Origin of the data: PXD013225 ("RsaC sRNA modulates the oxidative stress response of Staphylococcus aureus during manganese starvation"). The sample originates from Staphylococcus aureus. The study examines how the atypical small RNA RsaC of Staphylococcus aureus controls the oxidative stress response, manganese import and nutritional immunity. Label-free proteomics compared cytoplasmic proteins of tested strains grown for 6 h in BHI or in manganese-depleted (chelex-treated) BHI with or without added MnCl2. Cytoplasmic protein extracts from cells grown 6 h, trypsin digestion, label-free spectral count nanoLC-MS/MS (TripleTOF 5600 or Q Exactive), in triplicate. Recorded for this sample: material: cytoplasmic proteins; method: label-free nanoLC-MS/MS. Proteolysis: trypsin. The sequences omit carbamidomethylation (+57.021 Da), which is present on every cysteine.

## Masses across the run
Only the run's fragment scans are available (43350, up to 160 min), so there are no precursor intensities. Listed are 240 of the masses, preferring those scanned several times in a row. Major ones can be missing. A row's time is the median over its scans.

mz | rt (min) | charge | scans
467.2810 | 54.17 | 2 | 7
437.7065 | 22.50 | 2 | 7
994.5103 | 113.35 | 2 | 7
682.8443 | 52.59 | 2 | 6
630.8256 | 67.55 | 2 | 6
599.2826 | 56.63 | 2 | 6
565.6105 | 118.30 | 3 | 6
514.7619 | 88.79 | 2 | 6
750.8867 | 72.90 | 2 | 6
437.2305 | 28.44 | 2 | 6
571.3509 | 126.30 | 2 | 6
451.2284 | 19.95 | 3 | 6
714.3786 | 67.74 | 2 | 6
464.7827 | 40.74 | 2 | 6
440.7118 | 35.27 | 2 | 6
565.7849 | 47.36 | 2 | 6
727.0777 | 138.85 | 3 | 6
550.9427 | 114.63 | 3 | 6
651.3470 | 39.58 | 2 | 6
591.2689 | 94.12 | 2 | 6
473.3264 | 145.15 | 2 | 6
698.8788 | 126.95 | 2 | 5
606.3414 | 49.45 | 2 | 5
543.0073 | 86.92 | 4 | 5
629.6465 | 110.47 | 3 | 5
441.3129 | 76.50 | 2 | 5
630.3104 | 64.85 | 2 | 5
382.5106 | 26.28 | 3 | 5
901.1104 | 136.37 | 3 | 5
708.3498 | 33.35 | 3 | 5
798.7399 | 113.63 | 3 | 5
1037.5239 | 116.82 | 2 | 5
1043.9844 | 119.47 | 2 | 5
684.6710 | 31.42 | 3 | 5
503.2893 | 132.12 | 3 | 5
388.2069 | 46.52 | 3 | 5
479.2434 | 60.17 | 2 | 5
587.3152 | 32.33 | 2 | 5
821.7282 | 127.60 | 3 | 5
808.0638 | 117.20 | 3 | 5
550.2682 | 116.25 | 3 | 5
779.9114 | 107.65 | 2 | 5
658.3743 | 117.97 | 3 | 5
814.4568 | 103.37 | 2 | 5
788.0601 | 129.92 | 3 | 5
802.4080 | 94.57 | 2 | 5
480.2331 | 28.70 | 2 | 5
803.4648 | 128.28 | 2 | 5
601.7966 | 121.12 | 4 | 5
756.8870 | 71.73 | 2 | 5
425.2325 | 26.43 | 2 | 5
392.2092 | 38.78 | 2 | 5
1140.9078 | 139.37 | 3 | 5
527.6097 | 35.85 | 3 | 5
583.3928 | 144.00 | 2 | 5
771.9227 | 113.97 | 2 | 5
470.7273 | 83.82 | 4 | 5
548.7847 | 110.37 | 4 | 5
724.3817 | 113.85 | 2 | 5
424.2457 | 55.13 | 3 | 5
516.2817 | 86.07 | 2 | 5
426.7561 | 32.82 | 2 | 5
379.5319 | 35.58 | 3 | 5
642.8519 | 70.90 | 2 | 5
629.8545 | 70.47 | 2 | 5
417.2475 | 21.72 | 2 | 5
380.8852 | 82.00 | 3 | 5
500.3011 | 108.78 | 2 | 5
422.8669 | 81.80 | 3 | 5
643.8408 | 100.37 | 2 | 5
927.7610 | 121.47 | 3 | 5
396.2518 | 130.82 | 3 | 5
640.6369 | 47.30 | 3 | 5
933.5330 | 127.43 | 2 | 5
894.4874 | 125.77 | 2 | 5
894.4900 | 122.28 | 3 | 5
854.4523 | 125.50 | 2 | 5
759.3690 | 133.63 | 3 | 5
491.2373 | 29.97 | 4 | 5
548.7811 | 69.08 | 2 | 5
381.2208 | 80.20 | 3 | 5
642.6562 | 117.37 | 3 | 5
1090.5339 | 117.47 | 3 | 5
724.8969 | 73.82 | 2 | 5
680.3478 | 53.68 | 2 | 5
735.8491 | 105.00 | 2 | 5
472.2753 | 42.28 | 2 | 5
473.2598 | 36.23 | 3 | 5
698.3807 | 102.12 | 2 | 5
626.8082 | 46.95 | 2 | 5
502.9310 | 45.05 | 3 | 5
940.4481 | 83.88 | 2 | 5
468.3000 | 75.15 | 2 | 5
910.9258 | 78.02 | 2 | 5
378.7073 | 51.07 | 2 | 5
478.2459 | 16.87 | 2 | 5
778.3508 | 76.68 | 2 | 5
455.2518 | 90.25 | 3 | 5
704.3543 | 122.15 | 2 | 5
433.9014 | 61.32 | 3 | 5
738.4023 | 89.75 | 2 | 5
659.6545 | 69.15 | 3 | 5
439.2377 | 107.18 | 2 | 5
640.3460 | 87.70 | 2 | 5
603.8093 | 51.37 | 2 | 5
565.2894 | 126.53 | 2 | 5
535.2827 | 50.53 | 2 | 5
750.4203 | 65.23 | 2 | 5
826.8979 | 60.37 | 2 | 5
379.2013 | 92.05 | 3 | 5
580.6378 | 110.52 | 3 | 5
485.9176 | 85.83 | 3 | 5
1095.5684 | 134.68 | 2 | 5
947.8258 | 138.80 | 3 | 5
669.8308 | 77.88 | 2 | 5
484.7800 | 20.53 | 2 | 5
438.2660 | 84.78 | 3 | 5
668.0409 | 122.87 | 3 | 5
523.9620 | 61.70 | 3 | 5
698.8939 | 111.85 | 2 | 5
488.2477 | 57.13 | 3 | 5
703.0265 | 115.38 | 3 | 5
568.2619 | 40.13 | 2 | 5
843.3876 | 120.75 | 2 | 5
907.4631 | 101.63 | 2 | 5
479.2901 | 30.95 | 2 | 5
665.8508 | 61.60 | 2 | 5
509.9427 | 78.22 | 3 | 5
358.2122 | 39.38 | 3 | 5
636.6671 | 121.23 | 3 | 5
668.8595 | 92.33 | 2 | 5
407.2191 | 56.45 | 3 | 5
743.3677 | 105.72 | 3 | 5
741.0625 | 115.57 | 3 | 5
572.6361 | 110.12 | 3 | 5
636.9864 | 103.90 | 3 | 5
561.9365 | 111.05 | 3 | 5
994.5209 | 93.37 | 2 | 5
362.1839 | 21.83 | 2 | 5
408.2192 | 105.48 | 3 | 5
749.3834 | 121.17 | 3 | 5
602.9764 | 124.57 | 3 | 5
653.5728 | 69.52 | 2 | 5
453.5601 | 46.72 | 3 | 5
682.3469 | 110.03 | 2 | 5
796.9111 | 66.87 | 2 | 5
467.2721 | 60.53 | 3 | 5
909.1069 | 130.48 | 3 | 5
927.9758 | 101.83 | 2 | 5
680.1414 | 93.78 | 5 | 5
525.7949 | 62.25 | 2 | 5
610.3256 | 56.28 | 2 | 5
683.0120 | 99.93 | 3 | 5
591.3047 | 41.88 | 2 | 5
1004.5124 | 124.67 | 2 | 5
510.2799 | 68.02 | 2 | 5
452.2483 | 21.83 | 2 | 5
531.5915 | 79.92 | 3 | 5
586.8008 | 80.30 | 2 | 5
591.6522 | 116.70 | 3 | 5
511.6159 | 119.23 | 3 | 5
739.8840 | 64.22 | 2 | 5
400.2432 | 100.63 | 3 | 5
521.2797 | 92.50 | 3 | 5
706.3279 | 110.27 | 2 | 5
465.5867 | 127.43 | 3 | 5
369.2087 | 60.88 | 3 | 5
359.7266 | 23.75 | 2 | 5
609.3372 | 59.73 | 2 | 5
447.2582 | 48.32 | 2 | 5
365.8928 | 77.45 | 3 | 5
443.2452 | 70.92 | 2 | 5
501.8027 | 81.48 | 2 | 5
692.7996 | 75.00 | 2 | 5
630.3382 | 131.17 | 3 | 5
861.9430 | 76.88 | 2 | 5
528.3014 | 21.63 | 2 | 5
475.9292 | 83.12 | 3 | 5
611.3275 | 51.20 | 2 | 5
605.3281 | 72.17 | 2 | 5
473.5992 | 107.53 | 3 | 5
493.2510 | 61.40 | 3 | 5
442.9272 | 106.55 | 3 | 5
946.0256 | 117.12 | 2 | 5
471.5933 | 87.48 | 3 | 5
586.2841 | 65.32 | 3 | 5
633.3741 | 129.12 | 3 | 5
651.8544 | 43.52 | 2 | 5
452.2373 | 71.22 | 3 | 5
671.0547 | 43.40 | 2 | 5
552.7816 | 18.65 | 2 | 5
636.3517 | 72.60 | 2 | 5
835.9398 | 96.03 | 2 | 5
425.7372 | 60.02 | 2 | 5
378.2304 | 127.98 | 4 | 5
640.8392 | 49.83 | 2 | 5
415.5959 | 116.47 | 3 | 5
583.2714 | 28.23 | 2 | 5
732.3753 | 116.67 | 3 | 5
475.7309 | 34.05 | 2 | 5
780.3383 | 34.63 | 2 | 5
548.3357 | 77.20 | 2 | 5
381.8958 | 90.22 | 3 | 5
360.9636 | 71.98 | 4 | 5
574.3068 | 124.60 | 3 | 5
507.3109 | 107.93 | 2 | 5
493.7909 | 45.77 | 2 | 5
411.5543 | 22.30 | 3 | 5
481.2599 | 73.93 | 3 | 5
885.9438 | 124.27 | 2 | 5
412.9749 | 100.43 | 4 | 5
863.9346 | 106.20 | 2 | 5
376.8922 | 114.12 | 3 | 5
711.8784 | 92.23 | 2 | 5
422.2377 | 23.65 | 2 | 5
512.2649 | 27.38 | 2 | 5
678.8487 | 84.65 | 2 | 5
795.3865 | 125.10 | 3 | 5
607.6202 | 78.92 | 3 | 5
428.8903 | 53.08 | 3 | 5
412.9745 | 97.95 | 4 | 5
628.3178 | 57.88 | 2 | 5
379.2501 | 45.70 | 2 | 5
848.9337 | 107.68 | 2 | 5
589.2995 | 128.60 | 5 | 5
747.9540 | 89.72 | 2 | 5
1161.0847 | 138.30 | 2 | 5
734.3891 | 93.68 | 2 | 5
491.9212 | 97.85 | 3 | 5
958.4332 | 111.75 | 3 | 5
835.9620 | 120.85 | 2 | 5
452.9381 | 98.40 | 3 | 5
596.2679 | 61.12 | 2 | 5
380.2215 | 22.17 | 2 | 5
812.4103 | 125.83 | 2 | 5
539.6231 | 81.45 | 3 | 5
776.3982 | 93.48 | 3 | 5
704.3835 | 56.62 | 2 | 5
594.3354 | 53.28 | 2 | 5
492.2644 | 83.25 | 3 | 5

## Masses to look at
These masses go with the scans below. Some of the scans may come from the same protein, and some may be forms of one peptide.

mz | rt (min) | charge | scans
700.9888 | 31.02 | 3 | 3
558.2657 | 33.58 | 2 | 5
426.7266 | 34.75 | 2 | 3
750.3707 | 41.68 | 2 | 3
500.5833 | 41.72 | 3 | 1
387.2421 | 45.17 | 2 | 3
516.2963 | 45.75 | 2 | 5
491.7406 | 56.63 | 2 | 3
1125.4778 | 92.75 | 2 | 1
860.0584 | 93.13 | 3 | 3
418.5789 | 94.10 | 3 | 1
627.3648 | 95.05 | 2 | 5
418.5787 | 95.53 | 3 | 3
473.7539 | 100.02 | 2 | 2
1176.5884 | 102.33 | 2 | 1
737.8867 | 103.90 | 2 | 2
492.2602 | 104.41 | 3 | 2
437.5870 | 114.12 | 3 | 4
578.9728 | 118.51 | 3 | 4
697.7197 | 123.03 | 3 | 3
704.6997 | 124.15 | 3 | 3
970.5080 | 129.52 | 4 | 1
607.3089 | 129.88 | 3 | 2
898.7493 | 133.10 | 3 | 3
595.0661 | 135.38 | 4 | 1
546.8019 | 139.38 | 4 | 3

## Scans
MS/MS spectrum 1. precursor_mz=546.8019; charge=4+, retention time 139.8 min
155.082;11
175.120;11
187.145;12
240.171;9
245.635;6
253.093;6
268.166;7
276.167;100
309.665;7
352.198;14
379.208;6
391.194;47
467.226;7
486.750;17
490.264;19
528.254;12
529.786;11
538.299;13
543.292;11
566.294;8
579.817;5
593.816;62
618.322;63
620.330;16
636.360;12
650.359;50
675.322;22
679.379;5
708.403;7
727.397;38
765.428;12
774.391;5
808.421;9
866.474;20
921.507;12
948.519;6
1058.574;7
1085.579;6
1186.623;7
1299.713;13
Identified fragments: 175.12 y1; 276.17 y2; 391.19 y3; 490.26 y4; 245.64 y4(2+); 618.32 y6; 309.67 y6(2+); 352.20 b3; 467.23 b4; 566.29 b5; 679.38 b6; 808.42 b7; 921.51 b8; 1058.57 b9; 529.79 b9(2+); 1186.62 b10; 593.82 b10(2+); 1299.71 b11; 650.36 b11(2+); 727.40 b13(2+); 187.15 a2; 538.30 a5; 155.08 int. PG; 253.09 int. HD; 268.17 int. IPG; 379.21 int. LHQ
Best candidate: TLHDVLELHQIPGIAGVDTR, very strong

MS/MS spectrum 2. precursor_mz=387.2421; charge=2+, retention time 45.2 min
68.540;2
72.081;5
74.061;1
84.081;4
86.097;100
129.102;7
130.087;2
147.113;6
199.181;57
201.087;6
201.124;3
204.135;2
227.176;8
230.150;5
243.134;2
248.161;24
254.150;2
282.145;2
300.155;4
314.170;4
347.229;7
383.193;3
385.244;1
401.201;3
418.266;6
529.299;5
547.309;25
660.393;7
Identified fragments: 147.11 y1; 248.16 y2; 347.23 y3; 418.27 y4; 547.31 y5; 660.39 y6; 227.18 b2; 129.10 y1-18; 130.09 y1-17; 230.15 y2-18; 201.12 y4-17(2+); 529.30 y5-18; 199.18 a2; 201.09 int. EA; 243.13 int. IE; 282.15 int. EAV-18; 300.16 int. EAV; 314.17 int. IEA; 401.20 int. EAVT; 72.08 immonium V; 74.06 immonium T; 84.08 immonium K-17; 86.10 immonium L/I
Best candidate: LIEAVTK, very strong

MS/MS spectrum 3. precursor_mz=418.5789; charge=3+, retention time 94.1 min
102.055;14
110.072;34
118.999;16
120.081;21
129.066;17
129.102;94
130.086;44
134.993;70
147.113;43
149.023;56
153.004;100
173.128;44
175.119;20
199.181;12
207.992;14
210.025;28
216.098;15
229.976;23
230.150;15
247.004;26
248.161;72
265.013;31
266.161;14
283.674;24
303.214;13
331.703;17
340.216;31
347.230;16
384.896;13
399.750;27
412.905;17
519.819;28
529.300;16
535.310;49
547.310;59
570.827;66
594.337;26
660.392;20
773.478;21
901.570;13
Compared with scan 2, the neutral mass is about 480.25 Da heavier. Recurring here: that scan's y1, y2, y3, y5 and y6.
Identified fragments: 147.11 y1; 248.16 y2; 347.23 y3; 547.31 y5; 660.39 y6; 773.48 y7; 901.57 y8; 519.82 y9(2+); 384.90 y10(3+); 216.10 b2; 594.34 b5; 129.10 y1-18; 130.09 y1-17; 230.15 y2-18; 529.30 y5-18; 412.91 precursor-17(3+); 102.06 immonium E; 110.07 immonium H
Best candidate: TNHKLIEAVTK, very strong

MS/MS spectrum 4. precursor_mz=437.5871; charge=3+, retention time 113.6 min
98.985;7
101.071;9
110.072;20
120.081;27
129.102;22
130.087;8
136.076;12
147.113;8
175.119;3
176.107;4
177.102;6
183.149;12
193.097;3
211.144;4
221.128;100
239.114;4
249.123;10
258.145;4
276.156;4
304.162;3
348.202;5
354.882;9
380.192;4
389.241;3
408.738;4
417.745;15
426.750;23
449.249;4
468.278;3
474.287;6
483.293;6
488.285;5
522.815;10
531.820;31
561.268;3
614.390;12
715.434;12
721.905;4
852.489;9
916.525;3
Identified fragments: 147.11 y1; 276.16 y2; 389.24 y3; 614.39 y5; 715.43 y6; 852.49 y7; 426.75 y7(2+); 483.29 y8(2+); 531.82 y9(2+); 354.88 y9(3+); 249.12 b2; 129.10 y1-18; 130.09 y1-17; 258.15 y2-18; 417.75 y7-18(2+); 474.29 y8-18(2+); 522.82 y9-18(2+); 221.13 a2; 183.15 int. PL-28; 211.14 int. PL; 239.11 int. HT; 348.20 int. PLH; 449.25 int. PLHT; 468.28 int. PKIE; 110.07 immonium H; 120.08 immonium F
Best candidate: TFPLHTPKIEK, very strong

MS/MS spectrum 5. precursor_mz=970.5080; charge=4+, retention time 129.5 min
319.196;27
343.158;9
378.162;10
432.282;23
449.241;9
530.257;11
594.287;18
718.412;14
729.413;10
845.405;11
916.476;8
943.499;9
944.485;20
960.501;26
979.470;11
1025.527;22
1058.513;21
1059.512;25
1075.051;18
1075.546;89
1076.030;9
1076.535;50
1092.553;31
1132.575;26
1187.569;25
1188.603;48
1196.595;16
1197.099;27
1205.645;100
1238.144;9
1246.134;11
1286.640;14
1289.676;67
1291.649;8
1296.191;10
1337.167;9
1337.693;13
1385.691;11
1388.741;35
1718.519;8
Identified fragments: 319.20 y3; 432.28 y4; 718.41 y7; 960.50 y9; 1075.55 y10; 1188.60 y11; 1289.68 y12; 1388.74 y13; 1337.69 y25(2+); 378.16 b3; 979.47 b9; 1092.55 b10; 1205.65 b11; 1025.53 b19(2+); 1075.05 b20(2+); 1132.58 b21(2+); 1196.60 b22(2+); 1246.13 b23(2+); 943.50 y9-17; 1058.51 y10-17; 1385.69 y26-17(2+); 1337.17 b25-18(2+); 343.16 int. VDQ; 1059.51 y10-17 isotope; 1197.10 b22(2+) isotope
Best candidate: YVDVTTGKDIIPPKTYSGNVDQVVTIDNQQSALTAK, strong

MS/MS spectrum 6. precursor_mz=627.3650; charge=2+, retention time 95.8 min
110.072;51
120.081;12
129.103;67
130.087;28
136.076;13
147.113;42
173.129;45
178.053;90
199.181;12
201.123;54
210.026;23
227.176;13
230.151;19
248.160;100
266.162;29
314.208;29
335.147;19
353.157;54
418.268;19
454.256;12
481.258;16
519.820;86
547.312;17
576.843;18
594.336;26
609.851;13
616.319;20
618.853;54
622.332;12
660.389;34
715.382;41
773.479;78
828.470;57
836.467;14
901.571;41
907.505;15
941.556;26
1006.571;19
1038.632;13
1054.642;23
The same neutral mass as scan 3, in a different charge state, but 2 min later. Recurring here: that scan's b5, y1, y2, y5, y6, y7, y8 and y9(2+).
Identified fragments: 147.11 y1; 248.16 y2; 418.27 y4; 547.31 y5; 660.39 y6; 773.48 y7; 901.57 y8; 1038.63 y9; 519.82 y9(2+); 576.84 y10(2+); 353.16 b3; 481.26 b4; 594.34 b5; 836.47 b7; 907.51 b8; 454.26 b8(2+); 1006.57 b9; 129.10 y1-18; 130.09 y1-17; 230.15 y2-18; 335.15 b3-18; 618.85 precursor-17(2+); 173.13 int. VT-28; 199.18 int. LI-28; 201.12 int. VT; 227.18 int. LI; 266.16 int. HK; 110.07 immonium H
Best candidate: TNHKLIEAVTK, very strong

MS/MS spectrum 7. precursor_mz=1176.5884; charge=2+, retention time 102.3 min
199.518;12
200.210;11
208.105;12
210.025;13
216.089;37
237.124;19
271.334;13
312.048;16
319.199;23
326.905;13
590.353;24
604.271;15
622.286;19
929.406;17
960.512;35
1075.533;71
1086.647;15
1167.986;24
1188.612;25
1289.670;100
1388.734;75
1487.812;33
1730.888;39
Against scan 5, this peptide measures about 1526.84 Da lighter. Recurring here: scan 5's y3, y9, y10, y11, y12 and y13.
Identified fragments: 319.20 y3; 590.35 y6; 960.51 y9; 1075.53 y10; 1188.61 y11; 1289.67 y12; 1388.73 y13; 1487.81 y14; 1730.89 y16; 622.29 b6; 604.27 b6-18; 237.12 a2
Best candidate: TYSGNVDQVVTIDNQQSALTAK, strong

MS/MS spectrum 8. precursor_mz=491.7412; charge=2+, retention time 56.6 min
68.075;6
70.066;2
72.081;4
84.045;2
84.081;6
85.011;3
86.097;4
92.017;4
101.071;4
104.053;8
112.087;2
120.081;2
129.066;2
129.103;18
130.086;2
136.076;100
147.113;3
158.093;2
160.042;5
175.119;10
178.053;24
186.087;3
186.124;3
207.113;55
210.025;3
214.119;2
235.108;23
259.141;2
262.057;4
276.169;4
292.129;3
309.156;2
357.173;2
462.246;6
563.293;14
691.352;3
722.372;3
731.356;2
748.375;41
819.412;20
Identified fragments: 175.12 y1; 276.17 y2; 462.25 y3; 563.29 y4; 691.35 y5; 748.38 y6; 819.41 y7; 235.11 b2; 292.13 b3; 158.09 y1-17; 259.14 y2-17; 207.11 a2; 129.07 int. AG; 186.09 int. GQ; 84.05 immonium Q-17; 101.07 immonium Q; 112.09 immonium R-17; 136.08 immonium Y
Best candidate: YAGQTWTR, very strong

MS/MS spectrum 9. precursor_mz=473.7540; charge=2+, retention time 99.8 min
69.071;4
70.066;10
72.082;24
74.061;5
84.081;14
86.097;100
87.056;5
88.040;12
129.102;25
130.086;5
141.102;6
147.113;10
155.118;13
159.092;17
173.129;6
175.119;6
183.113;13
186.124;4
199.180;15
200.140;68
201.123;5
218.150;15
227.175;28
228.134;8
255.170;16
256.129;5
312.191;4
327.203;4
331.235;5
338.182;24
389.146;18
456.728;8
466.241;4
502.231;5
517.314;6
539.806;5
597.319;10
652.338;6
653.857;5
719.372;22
Identified fragments: 147.11 y1; 218.15 y2; 331.24 y3; 517.31 y4; 719.37 y6; 228.13 b2; 129.10 y1-18; 130.09 y1-17; 201.12 y2-17; 87.06 a1; 200.14 a2; 389.15 int. SDW; 502.23 int. ISDW; 84.08 immonium K-17; 86.10 immonium L/I; 88.04 immonium D; 159.09 immonium W
Best candidate: NISDWIAK, very strong

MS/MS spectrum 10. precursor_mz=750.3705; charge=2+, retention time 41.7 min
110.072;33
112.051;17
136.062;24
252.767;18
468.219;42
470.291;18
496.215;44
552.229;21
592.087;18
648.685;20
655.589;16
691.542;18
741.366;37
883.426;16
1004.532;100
Identified fragments: 1004.53 y8; 496.22 b5; 468.22 a5; 741.37 precursor-18(2+); 110.07 immonium H
Best candidate: EASAHPSNFRQQK, weak

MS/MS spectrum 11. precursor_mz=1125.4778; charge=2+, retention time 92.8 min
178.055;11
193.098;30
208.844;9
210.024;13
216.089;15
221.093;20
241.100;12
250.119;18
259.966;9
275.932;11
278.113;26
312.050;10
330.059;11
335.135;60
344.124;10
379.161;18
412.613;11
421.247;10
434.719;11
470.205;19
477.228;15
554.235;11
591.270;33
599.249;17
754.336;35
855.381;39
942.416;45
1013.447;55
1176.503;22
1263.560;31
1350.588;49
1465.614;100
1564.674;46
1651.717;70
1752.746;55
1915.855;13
Identified fragments: 477.23 y4; 591.27 y5; 754.34 y6; 855.38 y7; 942.42 y8; 1013.45 y9; 1176.50 y10; 1263.56 y11; 1350.59 y12; 1465.61 y13; 1564.67 y14; 1651.72 y15; 1752.75 y16; 1915.86 y17; 221.09 b2; 335.14 b3; 599.25 b5; 193.10 a2; 250.12 int. YN-28; 278.11 int. YN; 379.16 int. NYT
Best candidate: GYNYTSVDSSYASTYNDTNK, very strong

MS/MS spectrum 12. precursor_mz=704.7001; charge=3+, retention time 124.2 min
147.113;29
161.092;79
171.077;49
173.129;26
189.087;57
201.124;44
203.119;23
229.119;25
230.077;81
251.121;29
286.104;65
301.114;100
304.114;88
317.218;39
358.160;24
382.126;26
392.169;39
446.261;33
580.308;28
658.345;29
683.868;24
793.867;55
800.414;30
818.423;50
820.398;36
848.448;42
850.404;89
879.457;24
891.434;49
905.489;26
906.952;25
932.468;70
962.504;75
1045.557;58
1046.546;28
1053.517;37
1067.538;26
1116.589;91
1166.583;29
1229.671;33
Identified fragments: 147.11 y1; 317.22 y3; 446.26 y4; 818.42 y8; 932.47 y9; 1045.56 y10; 1116.59 y11; 1229.67 y12; 683.87 y13(2+); 848.45 y16(2+); 962.50 y18(2+); 189.09 b2; 304.11 b3; 1067.54 b10; 800.41 y8-18; 171.08 b2-18; 286.10 b3-18; 161.09 a2; 173.13 int. VT-28; 201.12 int. VT; 229.12 int. DL; 230.08 int. ND; 358.16 int. DLE
Best candidate: STDLEVTHLALNDGTVEGLK, very strong

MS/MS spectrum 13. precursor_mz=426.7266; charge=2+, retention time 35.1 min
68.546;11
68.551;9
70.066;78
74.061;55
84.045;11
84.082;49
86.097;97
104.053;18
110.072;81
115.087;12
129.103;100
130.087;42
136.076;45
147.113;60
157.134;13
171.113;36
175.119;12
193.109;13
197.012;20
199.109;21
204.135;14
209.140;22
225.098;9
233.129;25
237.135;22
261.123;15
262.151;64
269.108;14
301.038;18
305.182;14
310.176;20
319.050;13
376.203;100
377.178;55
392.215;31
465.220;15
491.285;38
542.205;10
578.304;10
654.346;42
Identified fragments: 147.11 y1; 204.14 y2; 305.18 y3; 392.22 y4; 491.29 y5; 654.35 y6; 376.20 y7(2+); 199.11 b2; 129.10 y1-18; 130.09 y1-17; 74.06 a1; 171.11 a2; 233.13 int. PY-28; 261.12 int. PY; 70.07 immonium P; 84.08 immonium K-17; 136.08 immonium Y
Best candidate: TPYVSTGK, very strong

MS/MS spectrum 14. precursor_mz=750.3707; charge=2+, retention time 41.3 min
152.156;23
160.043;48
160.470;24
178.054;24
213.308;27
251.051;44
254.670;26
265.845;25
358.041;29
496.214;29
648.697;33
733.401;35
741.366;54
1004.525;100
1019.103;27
Identified fragments: 1004.53 y8; 496.21 b5; 741.37 precursor-18(2+)
Best candidate: EASAHPSNFRQQK, weak

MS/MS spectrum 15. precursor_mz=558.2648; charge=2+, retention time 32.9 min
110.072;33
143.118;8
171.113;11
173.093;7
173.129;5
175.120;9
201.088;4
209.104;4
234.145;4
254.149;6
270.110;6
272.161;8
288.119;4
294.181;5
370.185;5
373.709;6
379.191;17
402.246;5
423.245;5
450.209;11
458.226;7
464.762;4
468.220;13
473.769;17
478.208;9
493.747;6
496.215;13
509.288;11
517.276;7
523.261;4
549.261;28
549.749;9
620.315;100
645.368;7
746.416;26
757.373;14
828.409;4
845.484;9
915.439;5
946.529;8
Identified fragments: 175.12 y1; 523.26 y4; 620.32 y5; 757.37 y6; 379.19 y6(2+); 828.41 y7; 915.44 y8; 458.23 y8(2+); 493.75 y9(2+); 201.09 b2; 288.12 b3; 496.22 b5; 370.19 y6-18(2+); 270.11 b3-18; 478.21 b5-18; 173.09 a2; 468.22 a5; 549.26 precursor-18(2+); 549.75 precursor-17(2+); 209.10 int. AH; 110.07 immonium H
Best candidate: EASAHPSNFR, very strong
Apparently also in the isolation window: VATVTKDQVR (2+), giving 171.11 b2; 272.16 b3; 402.25 y3; 517.28 y4; 645.37 y5; 746.42 y6; 845.48 y7; 946.53 y8

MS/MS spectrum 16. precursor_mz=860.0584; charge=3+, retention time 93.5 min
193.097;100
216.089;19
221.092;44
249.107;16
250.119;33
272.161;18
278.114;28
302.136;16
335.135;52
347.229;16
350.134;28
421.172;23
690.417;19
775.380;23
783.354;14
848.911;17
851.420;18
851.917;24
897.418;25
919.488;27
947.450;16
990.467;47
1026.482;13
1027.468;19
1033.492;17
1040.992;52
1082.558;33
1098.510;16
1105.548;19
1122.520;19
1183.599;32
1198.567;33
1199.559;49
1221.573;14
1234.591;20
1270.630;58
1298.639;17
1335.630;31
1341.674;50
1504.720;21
Against scan 11, this peptide measures about 328.21 Da heavier. The peaks in common include scan 11's b2 and b3. Moved by the same mass: that scan's y5 to 919.49 (y8 here), y6 to 1082.56 (y9 here), y7 to 1183.60 (y10 here), y8 to 1270.63 (y11 here), y9 to 1341.67 (y12 here).
Identified fragments: 347.23 y3; 690.42 y6; 919.49 y8; 1082.56 y9; 1183.60 y10; 1270.63 y11; 1341.67 y12; 1504.72 y13; 897.42 y16(2+); 990.47 y18(2+); 1040.99 y19(2+); 1122.52 y20(2+); 221.09 b2; 335.14 b3; 193.10 a2; 250.12 int. YN-28; 278.11 int. YN; 302.14 int. SVD
Best candidate: GYNYTSVDSSYASTYNDTNKTVK, very strong

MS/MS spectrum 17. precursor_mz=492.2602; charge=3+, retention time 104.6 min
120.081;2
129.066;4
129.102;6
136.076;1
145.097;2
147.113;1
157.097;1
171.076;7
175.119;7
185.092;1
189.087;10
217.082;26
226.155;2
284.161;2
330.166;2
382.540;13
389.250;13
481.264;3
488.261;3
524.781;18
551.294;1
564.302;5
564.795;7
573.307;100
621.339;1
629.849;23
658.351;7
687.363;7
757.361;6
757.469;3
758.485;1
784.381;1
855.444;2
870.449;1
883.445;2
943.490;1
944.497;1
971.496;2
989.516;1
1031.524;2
Identified fragments: 175.12 y1; 389.25 y3; 658.35 y6; 481.26 y8(2+); 524.78 y9(2+); 573.31 y10(2+); 382.54 y10(3+); 629.85 y11(2+); 687.36 y12(2+); 217.08 b2; 330.17 b3; 971.50 b9; 944.50 y8-17; 1031.52 y9-17; 564.30 y10-18(2+); 564.80 y10-17(2+); 621.34 y11-17(2+); 189.09 a2; 157.10 int. PS-28; 185.09 int. PS; 488.26 int. PSFR; 120.08 immonium F
Best candidate: TDLPSFRPGDTLR, very strong

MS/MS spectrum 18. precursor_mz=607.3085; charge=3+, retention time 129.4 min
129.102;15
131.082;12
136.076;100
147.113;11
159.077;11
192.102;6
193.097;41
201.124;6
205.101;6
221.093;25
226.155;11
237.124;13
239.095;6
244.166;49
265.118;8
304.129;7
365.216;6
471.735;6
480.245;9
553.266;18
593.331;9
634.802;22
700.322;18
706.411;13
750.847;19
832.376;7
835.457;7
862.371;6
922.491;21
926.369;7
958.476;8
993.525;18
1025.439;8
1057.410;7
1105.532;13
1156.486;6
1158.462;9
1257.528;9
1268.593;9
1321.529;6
Identified fragments: 147.11 y1; 129.10 y1-18; 201.12 a2; 136.08 immonium Y
Best candidate: LDTYHNTSTPNSAAKAK selected as M+1, very weak / LDTYHNTSTPNASAKAK selected as M+1, very weak

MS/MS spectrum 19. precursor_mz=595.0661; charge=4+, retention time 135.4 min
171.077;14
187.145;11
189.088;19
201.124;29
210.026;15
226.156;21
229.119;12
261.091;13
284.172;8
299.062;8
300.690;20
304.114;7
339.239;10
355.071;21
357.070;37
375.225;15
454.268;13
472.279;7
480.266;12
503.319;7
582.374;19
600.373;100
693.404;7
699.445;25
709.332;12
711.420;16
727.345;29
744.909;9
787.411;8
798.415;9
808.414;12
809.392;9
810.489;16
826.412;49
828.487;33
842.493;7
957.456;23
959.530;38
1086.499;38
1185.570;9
Compared with scan 12, the neutral mass is about 265.16 Da heavier. The peaks in common include scan 12's b2 and b3. Shifted by that mass: scan 12's y3 to 582.37 (y5 here), y4 to 711.42 (y6 here).
Identified fragments: 284.17 y2; 582.37 y5; 711.42 y6; 810.49 y7; 189.09 b2; 304.11 b3; 693.40 y6-18; 171.08 b2-18
Best candidate: STDLEVTHLALNDGTVEGLKHK, strong

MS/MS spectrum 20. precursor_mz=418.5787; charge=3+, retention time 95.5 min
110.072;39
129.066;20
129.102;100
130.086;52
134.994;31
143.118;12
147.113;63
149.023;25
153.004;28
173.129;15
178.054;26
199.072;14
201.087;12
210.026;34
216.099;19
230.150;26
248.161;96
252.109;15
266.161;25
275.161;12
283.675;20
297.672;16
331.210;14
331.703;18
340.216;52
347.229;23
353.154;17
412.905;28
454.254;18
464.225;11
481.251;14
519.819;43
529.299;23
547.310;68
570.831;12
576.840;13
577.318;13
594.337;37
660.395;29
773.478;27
The same precursor as scan 3. Recurring here: that scan's b5, y1, y2, y3, y5, y6, y7 and y9(2+).
Identified fragments: 147.11 y1; 248.16 y2; 347.23 y3; 547.31 y5; 660.40 y6; 773.48 y7; 519.82 y9(2+); 576.84 y10(2+); 216.10 b2; 353.15 b3; 481.25 b4; 594.34 b5; 297.67 b5(2+); 454.25 b8(2+); 129.10 y1-18; 130.09 y1-17; 230.15 y2-18; 529.30 y5-18; 199.07 b2-17; 464.23 b4-17; 412.91 precursor-17(3+); 201.09 int. EA; 252.11 int. NH; 266.16 int. HK; 110.07 immonium H
Best candidate: TNHKLIEAVTK, very strong

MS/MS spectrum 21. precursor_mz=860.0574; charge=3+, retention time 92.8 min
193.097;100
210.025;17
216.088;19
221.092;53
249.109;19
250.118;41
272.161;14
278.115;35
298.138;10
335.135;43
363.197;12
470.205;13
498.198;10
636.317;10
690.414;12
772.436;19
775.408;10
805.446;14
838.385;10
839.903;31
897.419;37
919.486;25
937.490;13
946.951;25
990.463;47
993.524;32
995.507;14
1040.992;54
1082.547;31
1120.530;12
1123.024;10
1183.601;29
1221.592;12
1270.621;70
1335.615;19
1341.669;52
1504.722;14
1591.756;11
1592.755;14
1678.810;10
The same precursor as scan 16. Shared peaks include that scan's y9, y10, y11, y12, y13, y16(2+), y18(2+) and y19(2+).
Identified fragments: 690.41 y6; 805.45 y7; 919.49 y8; 1082.55 y9; 1183.60 y10; 1270.62 y11; 1341.67 y12; 1504.72 y13; 1591.76 y14; 1678.81 y15; 839.90 y15(2+); 897.42 y16(2+); 946.95 y17(2+); 990.46 y18(2+); 1040.99 y19(2+); 221.09 b2; 335.14 b3; 498.20 b4; 193.10 a2; 470.21 a4; 250.12 int. YN-28; 278.12 int. YN; 1592.76 y14 isotope
Best candidate: GYNYTSVDSSYASTYNDTNKTVK, very strong

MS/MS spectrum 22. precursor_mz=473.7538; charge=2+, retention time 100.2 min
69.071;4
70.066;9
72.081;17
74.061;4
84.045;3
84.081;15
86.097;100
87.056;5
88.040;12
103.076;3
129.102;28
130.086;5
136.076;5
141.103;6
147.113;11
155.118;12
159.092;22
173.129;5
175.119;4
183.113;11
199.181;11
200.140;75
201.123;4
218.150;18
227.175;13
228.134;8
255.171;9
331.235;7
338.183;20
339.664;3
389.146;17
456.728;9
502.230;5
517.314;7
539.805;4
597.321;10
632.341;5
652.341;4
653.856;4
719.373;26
Same precursor as scan 9 and at about the same time. The peaks in common include that scan's b2, y1, y2, y3, y4 and y6.
Identified fragments: 147.11 y1; 218.15 y2; 331.24 y3; 517.31 y4; 632.34 y5; 719.37 y6; 228.13 b2; 129.10 y1-18; 130.09 y1-17; 201.12 y2-17; 87.06 a1; 200.14 a2; 389.15 int. SDW; 502.23 int. ISDW; 84.08 immonium K-17; 86.10 immonium L/I; 88.04 immonium D; 159.09 immonium W
Best candidate: NISDWIAK, very strong

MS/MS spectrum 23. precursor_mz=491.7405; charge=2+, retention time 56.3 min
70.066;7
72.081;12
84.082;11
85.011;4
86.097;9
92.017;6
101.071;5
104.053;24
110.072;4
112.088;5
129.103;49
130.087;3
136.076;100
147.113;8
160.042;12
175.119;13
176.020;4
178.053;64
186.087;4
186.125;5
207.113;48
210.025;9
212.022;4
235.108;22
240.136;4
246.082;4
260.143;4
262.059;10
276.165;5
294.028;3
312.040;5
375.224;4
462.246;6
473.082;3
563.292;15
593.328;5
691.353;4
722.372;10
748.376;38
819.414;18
Same precursor as scan 8 and at about the same time. Recurring here: scan 8's b2, y1, y2, y3, y4, y5, y6 and y7.
Identified fragments: 175.12 y1; 276.17 y2; 462.25 y3; 563.29 y4; 691.35 y5; 748.38 y6; 819.41 y7; 235.11 b2; 207.11 a2; 186.09 int. GQ; 101.07 immonium Q; 112.09 immonium R-17; 136.08 immonium Y
Best candidate: YAGQTWTR, very strong

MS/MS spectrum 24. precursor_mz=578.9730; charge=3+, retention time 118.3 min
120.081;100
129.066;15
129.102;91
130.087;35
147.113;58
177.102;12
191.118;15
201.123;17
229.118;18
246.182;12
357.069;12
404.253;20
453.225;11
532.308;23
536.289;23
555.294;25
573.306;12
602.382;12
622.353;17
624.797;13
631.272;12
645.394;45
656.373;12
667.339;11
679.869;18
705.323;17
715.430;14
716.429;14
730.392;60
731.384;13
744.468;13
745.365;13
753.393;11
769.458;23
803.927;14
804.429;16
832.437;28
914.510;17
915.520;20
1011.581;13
Identified fragments: 147.11 y1; 246.18 y2; 715.43 y6; 622.35 y10(2+); 679.87 y11(2+); 730.39 y12(2+); 803.93 y13(2+); 536.29 y13(3+); 832.44 y14(2+); 555.29 y14(3+); 129.07 b2; 453.23 b8(2+); 624.80 b11(2+); 745.37 b13(2+); 129.10 y1-18; 130.09 y1-17; 201.12 int. DI-28; 229.12 int. DI; 120.08 immonium F; 804.43 y13(2+) isotope
Best candidate: AGFTDRKEDIDQLVK, very strong

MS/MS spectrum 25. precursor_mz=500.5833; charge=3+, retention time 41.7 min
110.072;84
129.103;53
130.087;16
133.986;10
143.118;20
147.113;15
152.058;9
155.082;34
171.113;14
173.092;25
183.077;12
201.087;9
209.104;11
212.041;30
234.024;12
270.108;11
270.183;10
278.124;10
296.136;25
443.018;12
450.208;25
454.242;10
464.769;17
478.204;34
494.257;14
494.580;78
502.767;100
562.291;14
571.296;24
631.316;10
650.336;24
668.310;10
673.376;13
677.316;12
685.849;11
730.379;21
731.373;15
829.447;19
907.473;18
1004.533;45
Relative to scan 15, this peptide measures about 384.21 Da heavier. Shared peaks include scan 15's b2. Shifted by that mass, divided by the ion's charge: scan 15's y4 to 907.47 (y7 here), y5 to 1004.53 (y8 here), y6(2+) to 571.30 (y9(2+) here), y8(2+) to 650.34 (y11(2+) here), y9(2+) to 685.85 (y12(2+) here).
Identified fragments: 147.11 y1; 907.47 y7; 454.24 y7(2+); 1004.53 y8; 502.77 y8(2+); 571.30 y9(2+); 650.34 y11(2+); 685.85 y12(2+); 201.09 b2; 677.32 b12(2+); 129.10 y1-18; 130.09 y1-17; 494.26 y8-17(2+); 562.29 y9-18(2+); 183.08 b2-18; 270.11 b3-18; 478.20 b5-18; 668.31 b12-18(2+); 173.09 a2; 494.58 precursor-18(3+); 209.10 int. AH; 278.12 int. SAH-18; 296.14 int. SAH; 110.07 immonium H
Best candidate: EASAHPSNFRQQK, very strong

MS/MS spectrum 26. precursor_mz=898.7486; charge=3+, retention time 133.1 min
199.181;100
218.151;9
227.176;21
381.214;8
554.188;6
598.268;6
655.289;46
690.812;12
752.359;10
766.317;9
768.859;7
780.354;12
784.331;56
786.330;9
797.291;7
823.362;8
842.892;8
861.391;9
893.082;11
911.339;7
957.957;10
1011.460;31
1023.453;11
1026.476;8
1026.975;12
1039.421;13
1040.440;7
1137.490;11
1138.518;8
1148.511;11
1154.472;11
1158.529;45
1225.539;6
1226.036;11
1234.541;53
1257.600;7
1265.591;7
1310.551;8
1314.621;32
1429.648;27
Identified fragments: nothing assigned
Best candidate: unidentified

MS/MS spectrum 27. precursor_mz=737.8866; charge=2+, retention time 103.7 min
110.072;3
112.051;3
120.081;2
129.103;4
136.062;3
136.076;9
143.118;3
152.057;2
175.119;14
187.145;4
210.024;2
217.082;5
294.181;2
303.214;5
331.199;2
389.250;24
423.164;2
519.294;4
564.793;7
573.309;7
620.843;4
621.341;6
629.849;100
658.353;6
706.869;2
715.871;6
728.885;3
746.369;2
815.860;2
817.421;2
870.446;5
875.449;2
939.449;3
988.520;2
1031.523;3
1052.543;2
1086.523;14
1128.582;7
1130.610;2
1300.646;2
Same neutral mass as scan 17, in a different charge state. Shared peaks include scan 17's b2, y1, y3, y6, y10(2+) and y11(2+).
Identified fragments: 175.12 y1; 389.25 y3; 658.35 y6; 573.31 y10(2+); 629.85 y11(2+); 217.08 b2; 817.42 b7; 1086.52 b10; 1300.65 b12; 1031.52 y9-17; 1128.58 y10-17; 564.79 y10-17(2+); 620.84 y11-18(2+); 621.34 y11-17(2+); 728.89 precursor-18(2+); 120.08 immonium F
Best candidate: TDLPSFRPGDTLR, strong

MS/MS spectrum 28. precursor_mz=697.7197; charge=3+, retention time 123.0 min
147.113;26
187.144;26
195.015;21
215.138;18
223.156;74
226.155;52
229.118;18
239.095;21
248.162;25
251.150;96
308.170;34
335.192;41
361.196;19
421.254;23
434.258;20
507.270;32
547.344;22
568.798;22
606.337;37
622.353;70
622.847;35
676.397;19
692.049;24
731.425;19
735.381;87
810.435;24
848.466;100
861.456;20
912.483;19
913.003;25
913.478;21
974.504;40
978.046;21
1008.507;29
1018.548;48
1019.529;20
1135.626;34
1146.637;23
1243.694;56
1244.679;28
Identified fragments: 147.11 y1; 248.16 y2; 335.19 y3; 434.26 y4; 547.34 y5; 676.40 y6; 1018.55 y9; 1146.64 y10; 1243.69 y11; 622.35 y11(2+); 251.15 b2; 507.27 b4; 606.34 b5; 735.38 b6; 848.47 b7; 912.48 y16-17(2+); 361.20 b3-18; 913.48 b16-18(2+); 223.16 a2; 692.05 precursor-17(3+); 226.16 int. PK; 229.12 int. VE
Best candidate: HLQQVELPKNEVEIVSTK, very strong

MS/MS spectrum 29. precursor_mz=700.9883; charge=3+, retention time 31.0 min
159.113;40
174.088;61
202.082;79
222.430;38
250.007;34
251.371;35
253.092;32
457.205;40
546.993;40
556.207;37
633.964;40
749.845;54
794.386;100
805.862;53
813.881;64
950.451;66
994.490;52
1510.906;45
Identified fragments: 794.39 y7; 994.49 y9; 749.85 y14(2+); 813.88 y15(2+); 950.45 y18(2+); 633.96 y18(3+); 202.08 b2; 457.21 b5-18; 174.09 a2
Best candidate: NSSSVQTSNSDTVSSEKSEK, strong

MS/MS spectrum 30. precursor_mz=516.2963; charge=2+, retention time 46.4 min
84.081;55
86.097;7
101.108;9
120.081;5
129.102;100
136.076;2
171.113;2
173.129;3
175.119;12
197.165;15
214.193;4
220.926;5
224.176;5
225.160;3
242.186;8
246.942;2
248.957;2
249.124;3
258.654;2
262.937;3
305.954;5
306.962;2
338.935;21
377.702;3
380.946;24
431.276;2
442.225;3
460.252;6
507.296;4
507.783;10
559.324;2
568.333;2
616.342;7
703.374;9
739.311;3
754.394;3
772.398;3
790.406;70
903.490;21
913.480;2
Identified fragments: 175.12 y1; 460.25 y4; 559.32 y5; 616.34 y6; 703.37 y7; 790.41 y8; 903.49 y9; 242.19 b2; 772.40 y8-18; 224.18 b2-18; 225.16 b2-17; 101.11 a1; 214.19 a2; 507.30 precursor-18(2+); 507.78 precursor-17(2+); 84.08 immonium K-17; 86.10 immonium L/I
Best candidate: KISSGVGVER, very strong

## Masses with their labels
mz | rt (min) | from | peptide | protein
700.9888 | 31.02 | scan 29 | NSSSVQTSNSDTVSSEKSEK | a variant or close relative of sraP
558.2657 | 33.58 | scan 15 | EASAHPSNFR | carA
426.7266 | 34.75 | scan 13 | TPYVSTGK | carA
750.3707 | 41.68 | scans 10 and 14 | EASAHPSNFRQQK (uncertain) | carA, if the peptide is right
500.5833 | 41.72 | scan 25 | EASAHPSNFRQQK | carA
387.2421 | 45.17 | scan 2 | LIEAVTK | rplS
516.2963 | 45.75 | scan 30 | KISSGVGVER | rplS
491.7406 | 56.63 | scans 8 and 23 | YAGQTWTR | sraP
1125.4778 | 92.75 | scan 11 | GYNYTSVDSSYASTYNDTNK | sraP
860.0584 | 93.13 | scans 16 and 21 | GYNYTSVDSSYASTYNDTNKTVK | sraP
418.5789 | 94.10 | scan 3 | TNHKLIEAVTK | rplS
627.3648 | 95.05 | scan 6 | TNHKLIEAVTK | rplS
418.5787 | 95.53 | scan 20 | TNHKLIEAVTK | rplS
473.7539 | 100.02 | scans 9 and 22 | NISDWIAK | sraP
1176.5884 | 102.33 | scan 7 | TYSGNVDQVVTIDNQQSALTAK | sraP
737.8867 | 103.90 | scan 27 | TDLPSFRPGDTLR | rplS
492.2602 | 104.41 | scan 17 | TDLPSFRPGDTLR | rplS
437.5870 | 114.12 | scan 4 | TFPLHTPKIEK | rplS
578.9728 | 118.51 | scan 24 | AGFTDRKEDIDQLVK | carA
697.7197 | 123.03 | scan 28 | HLQQVELPKNEVEIVSTK | carA
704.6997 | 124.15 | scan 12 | STDLEVTHLALNDGTVEGLK | carA
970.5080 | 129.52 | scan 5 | YVDVTTGKDIIPPKTYSGNVDQVVTIDNQQSALTAK | sraP
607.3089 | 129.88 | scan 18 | LDTYHNTSTPNSAAKAK selected as M+1 (only a guess) | -
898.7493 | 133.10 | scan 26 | unlabelled | -
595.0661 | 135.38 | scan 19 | STDLEVTHLALNDGTVEGLKHK | carA
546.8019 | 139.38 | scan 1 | TLHDVLELHQIPGIAGVDTR | carA

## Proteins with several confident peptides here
- Scans 1, 12, 13, 15, 19, 24, 25 and 28: 8 peptides of Carbamoyl phosphate synthase small chain (carA, P63729). These scans cover residues 84-116, 130-170 and 302-323 of its 366 residues. Scans 10 and 14 may belong here too.
- Scans 2, 3, 4, 6, 17, 20, 27 and 30: 5 peptides of Large ribosomal subunit protein bL19 (rplS, P66082). These scans cover residues 2-12, 17-29 and 65-85 of its 116 residues.
- Scans 5, 7, 8, 9, 11, 16, 21, 22, 23 and 29: 7 peptides of Serine-rich adhesin for platelets (sraP, Q8VQ99) or of its close relatives.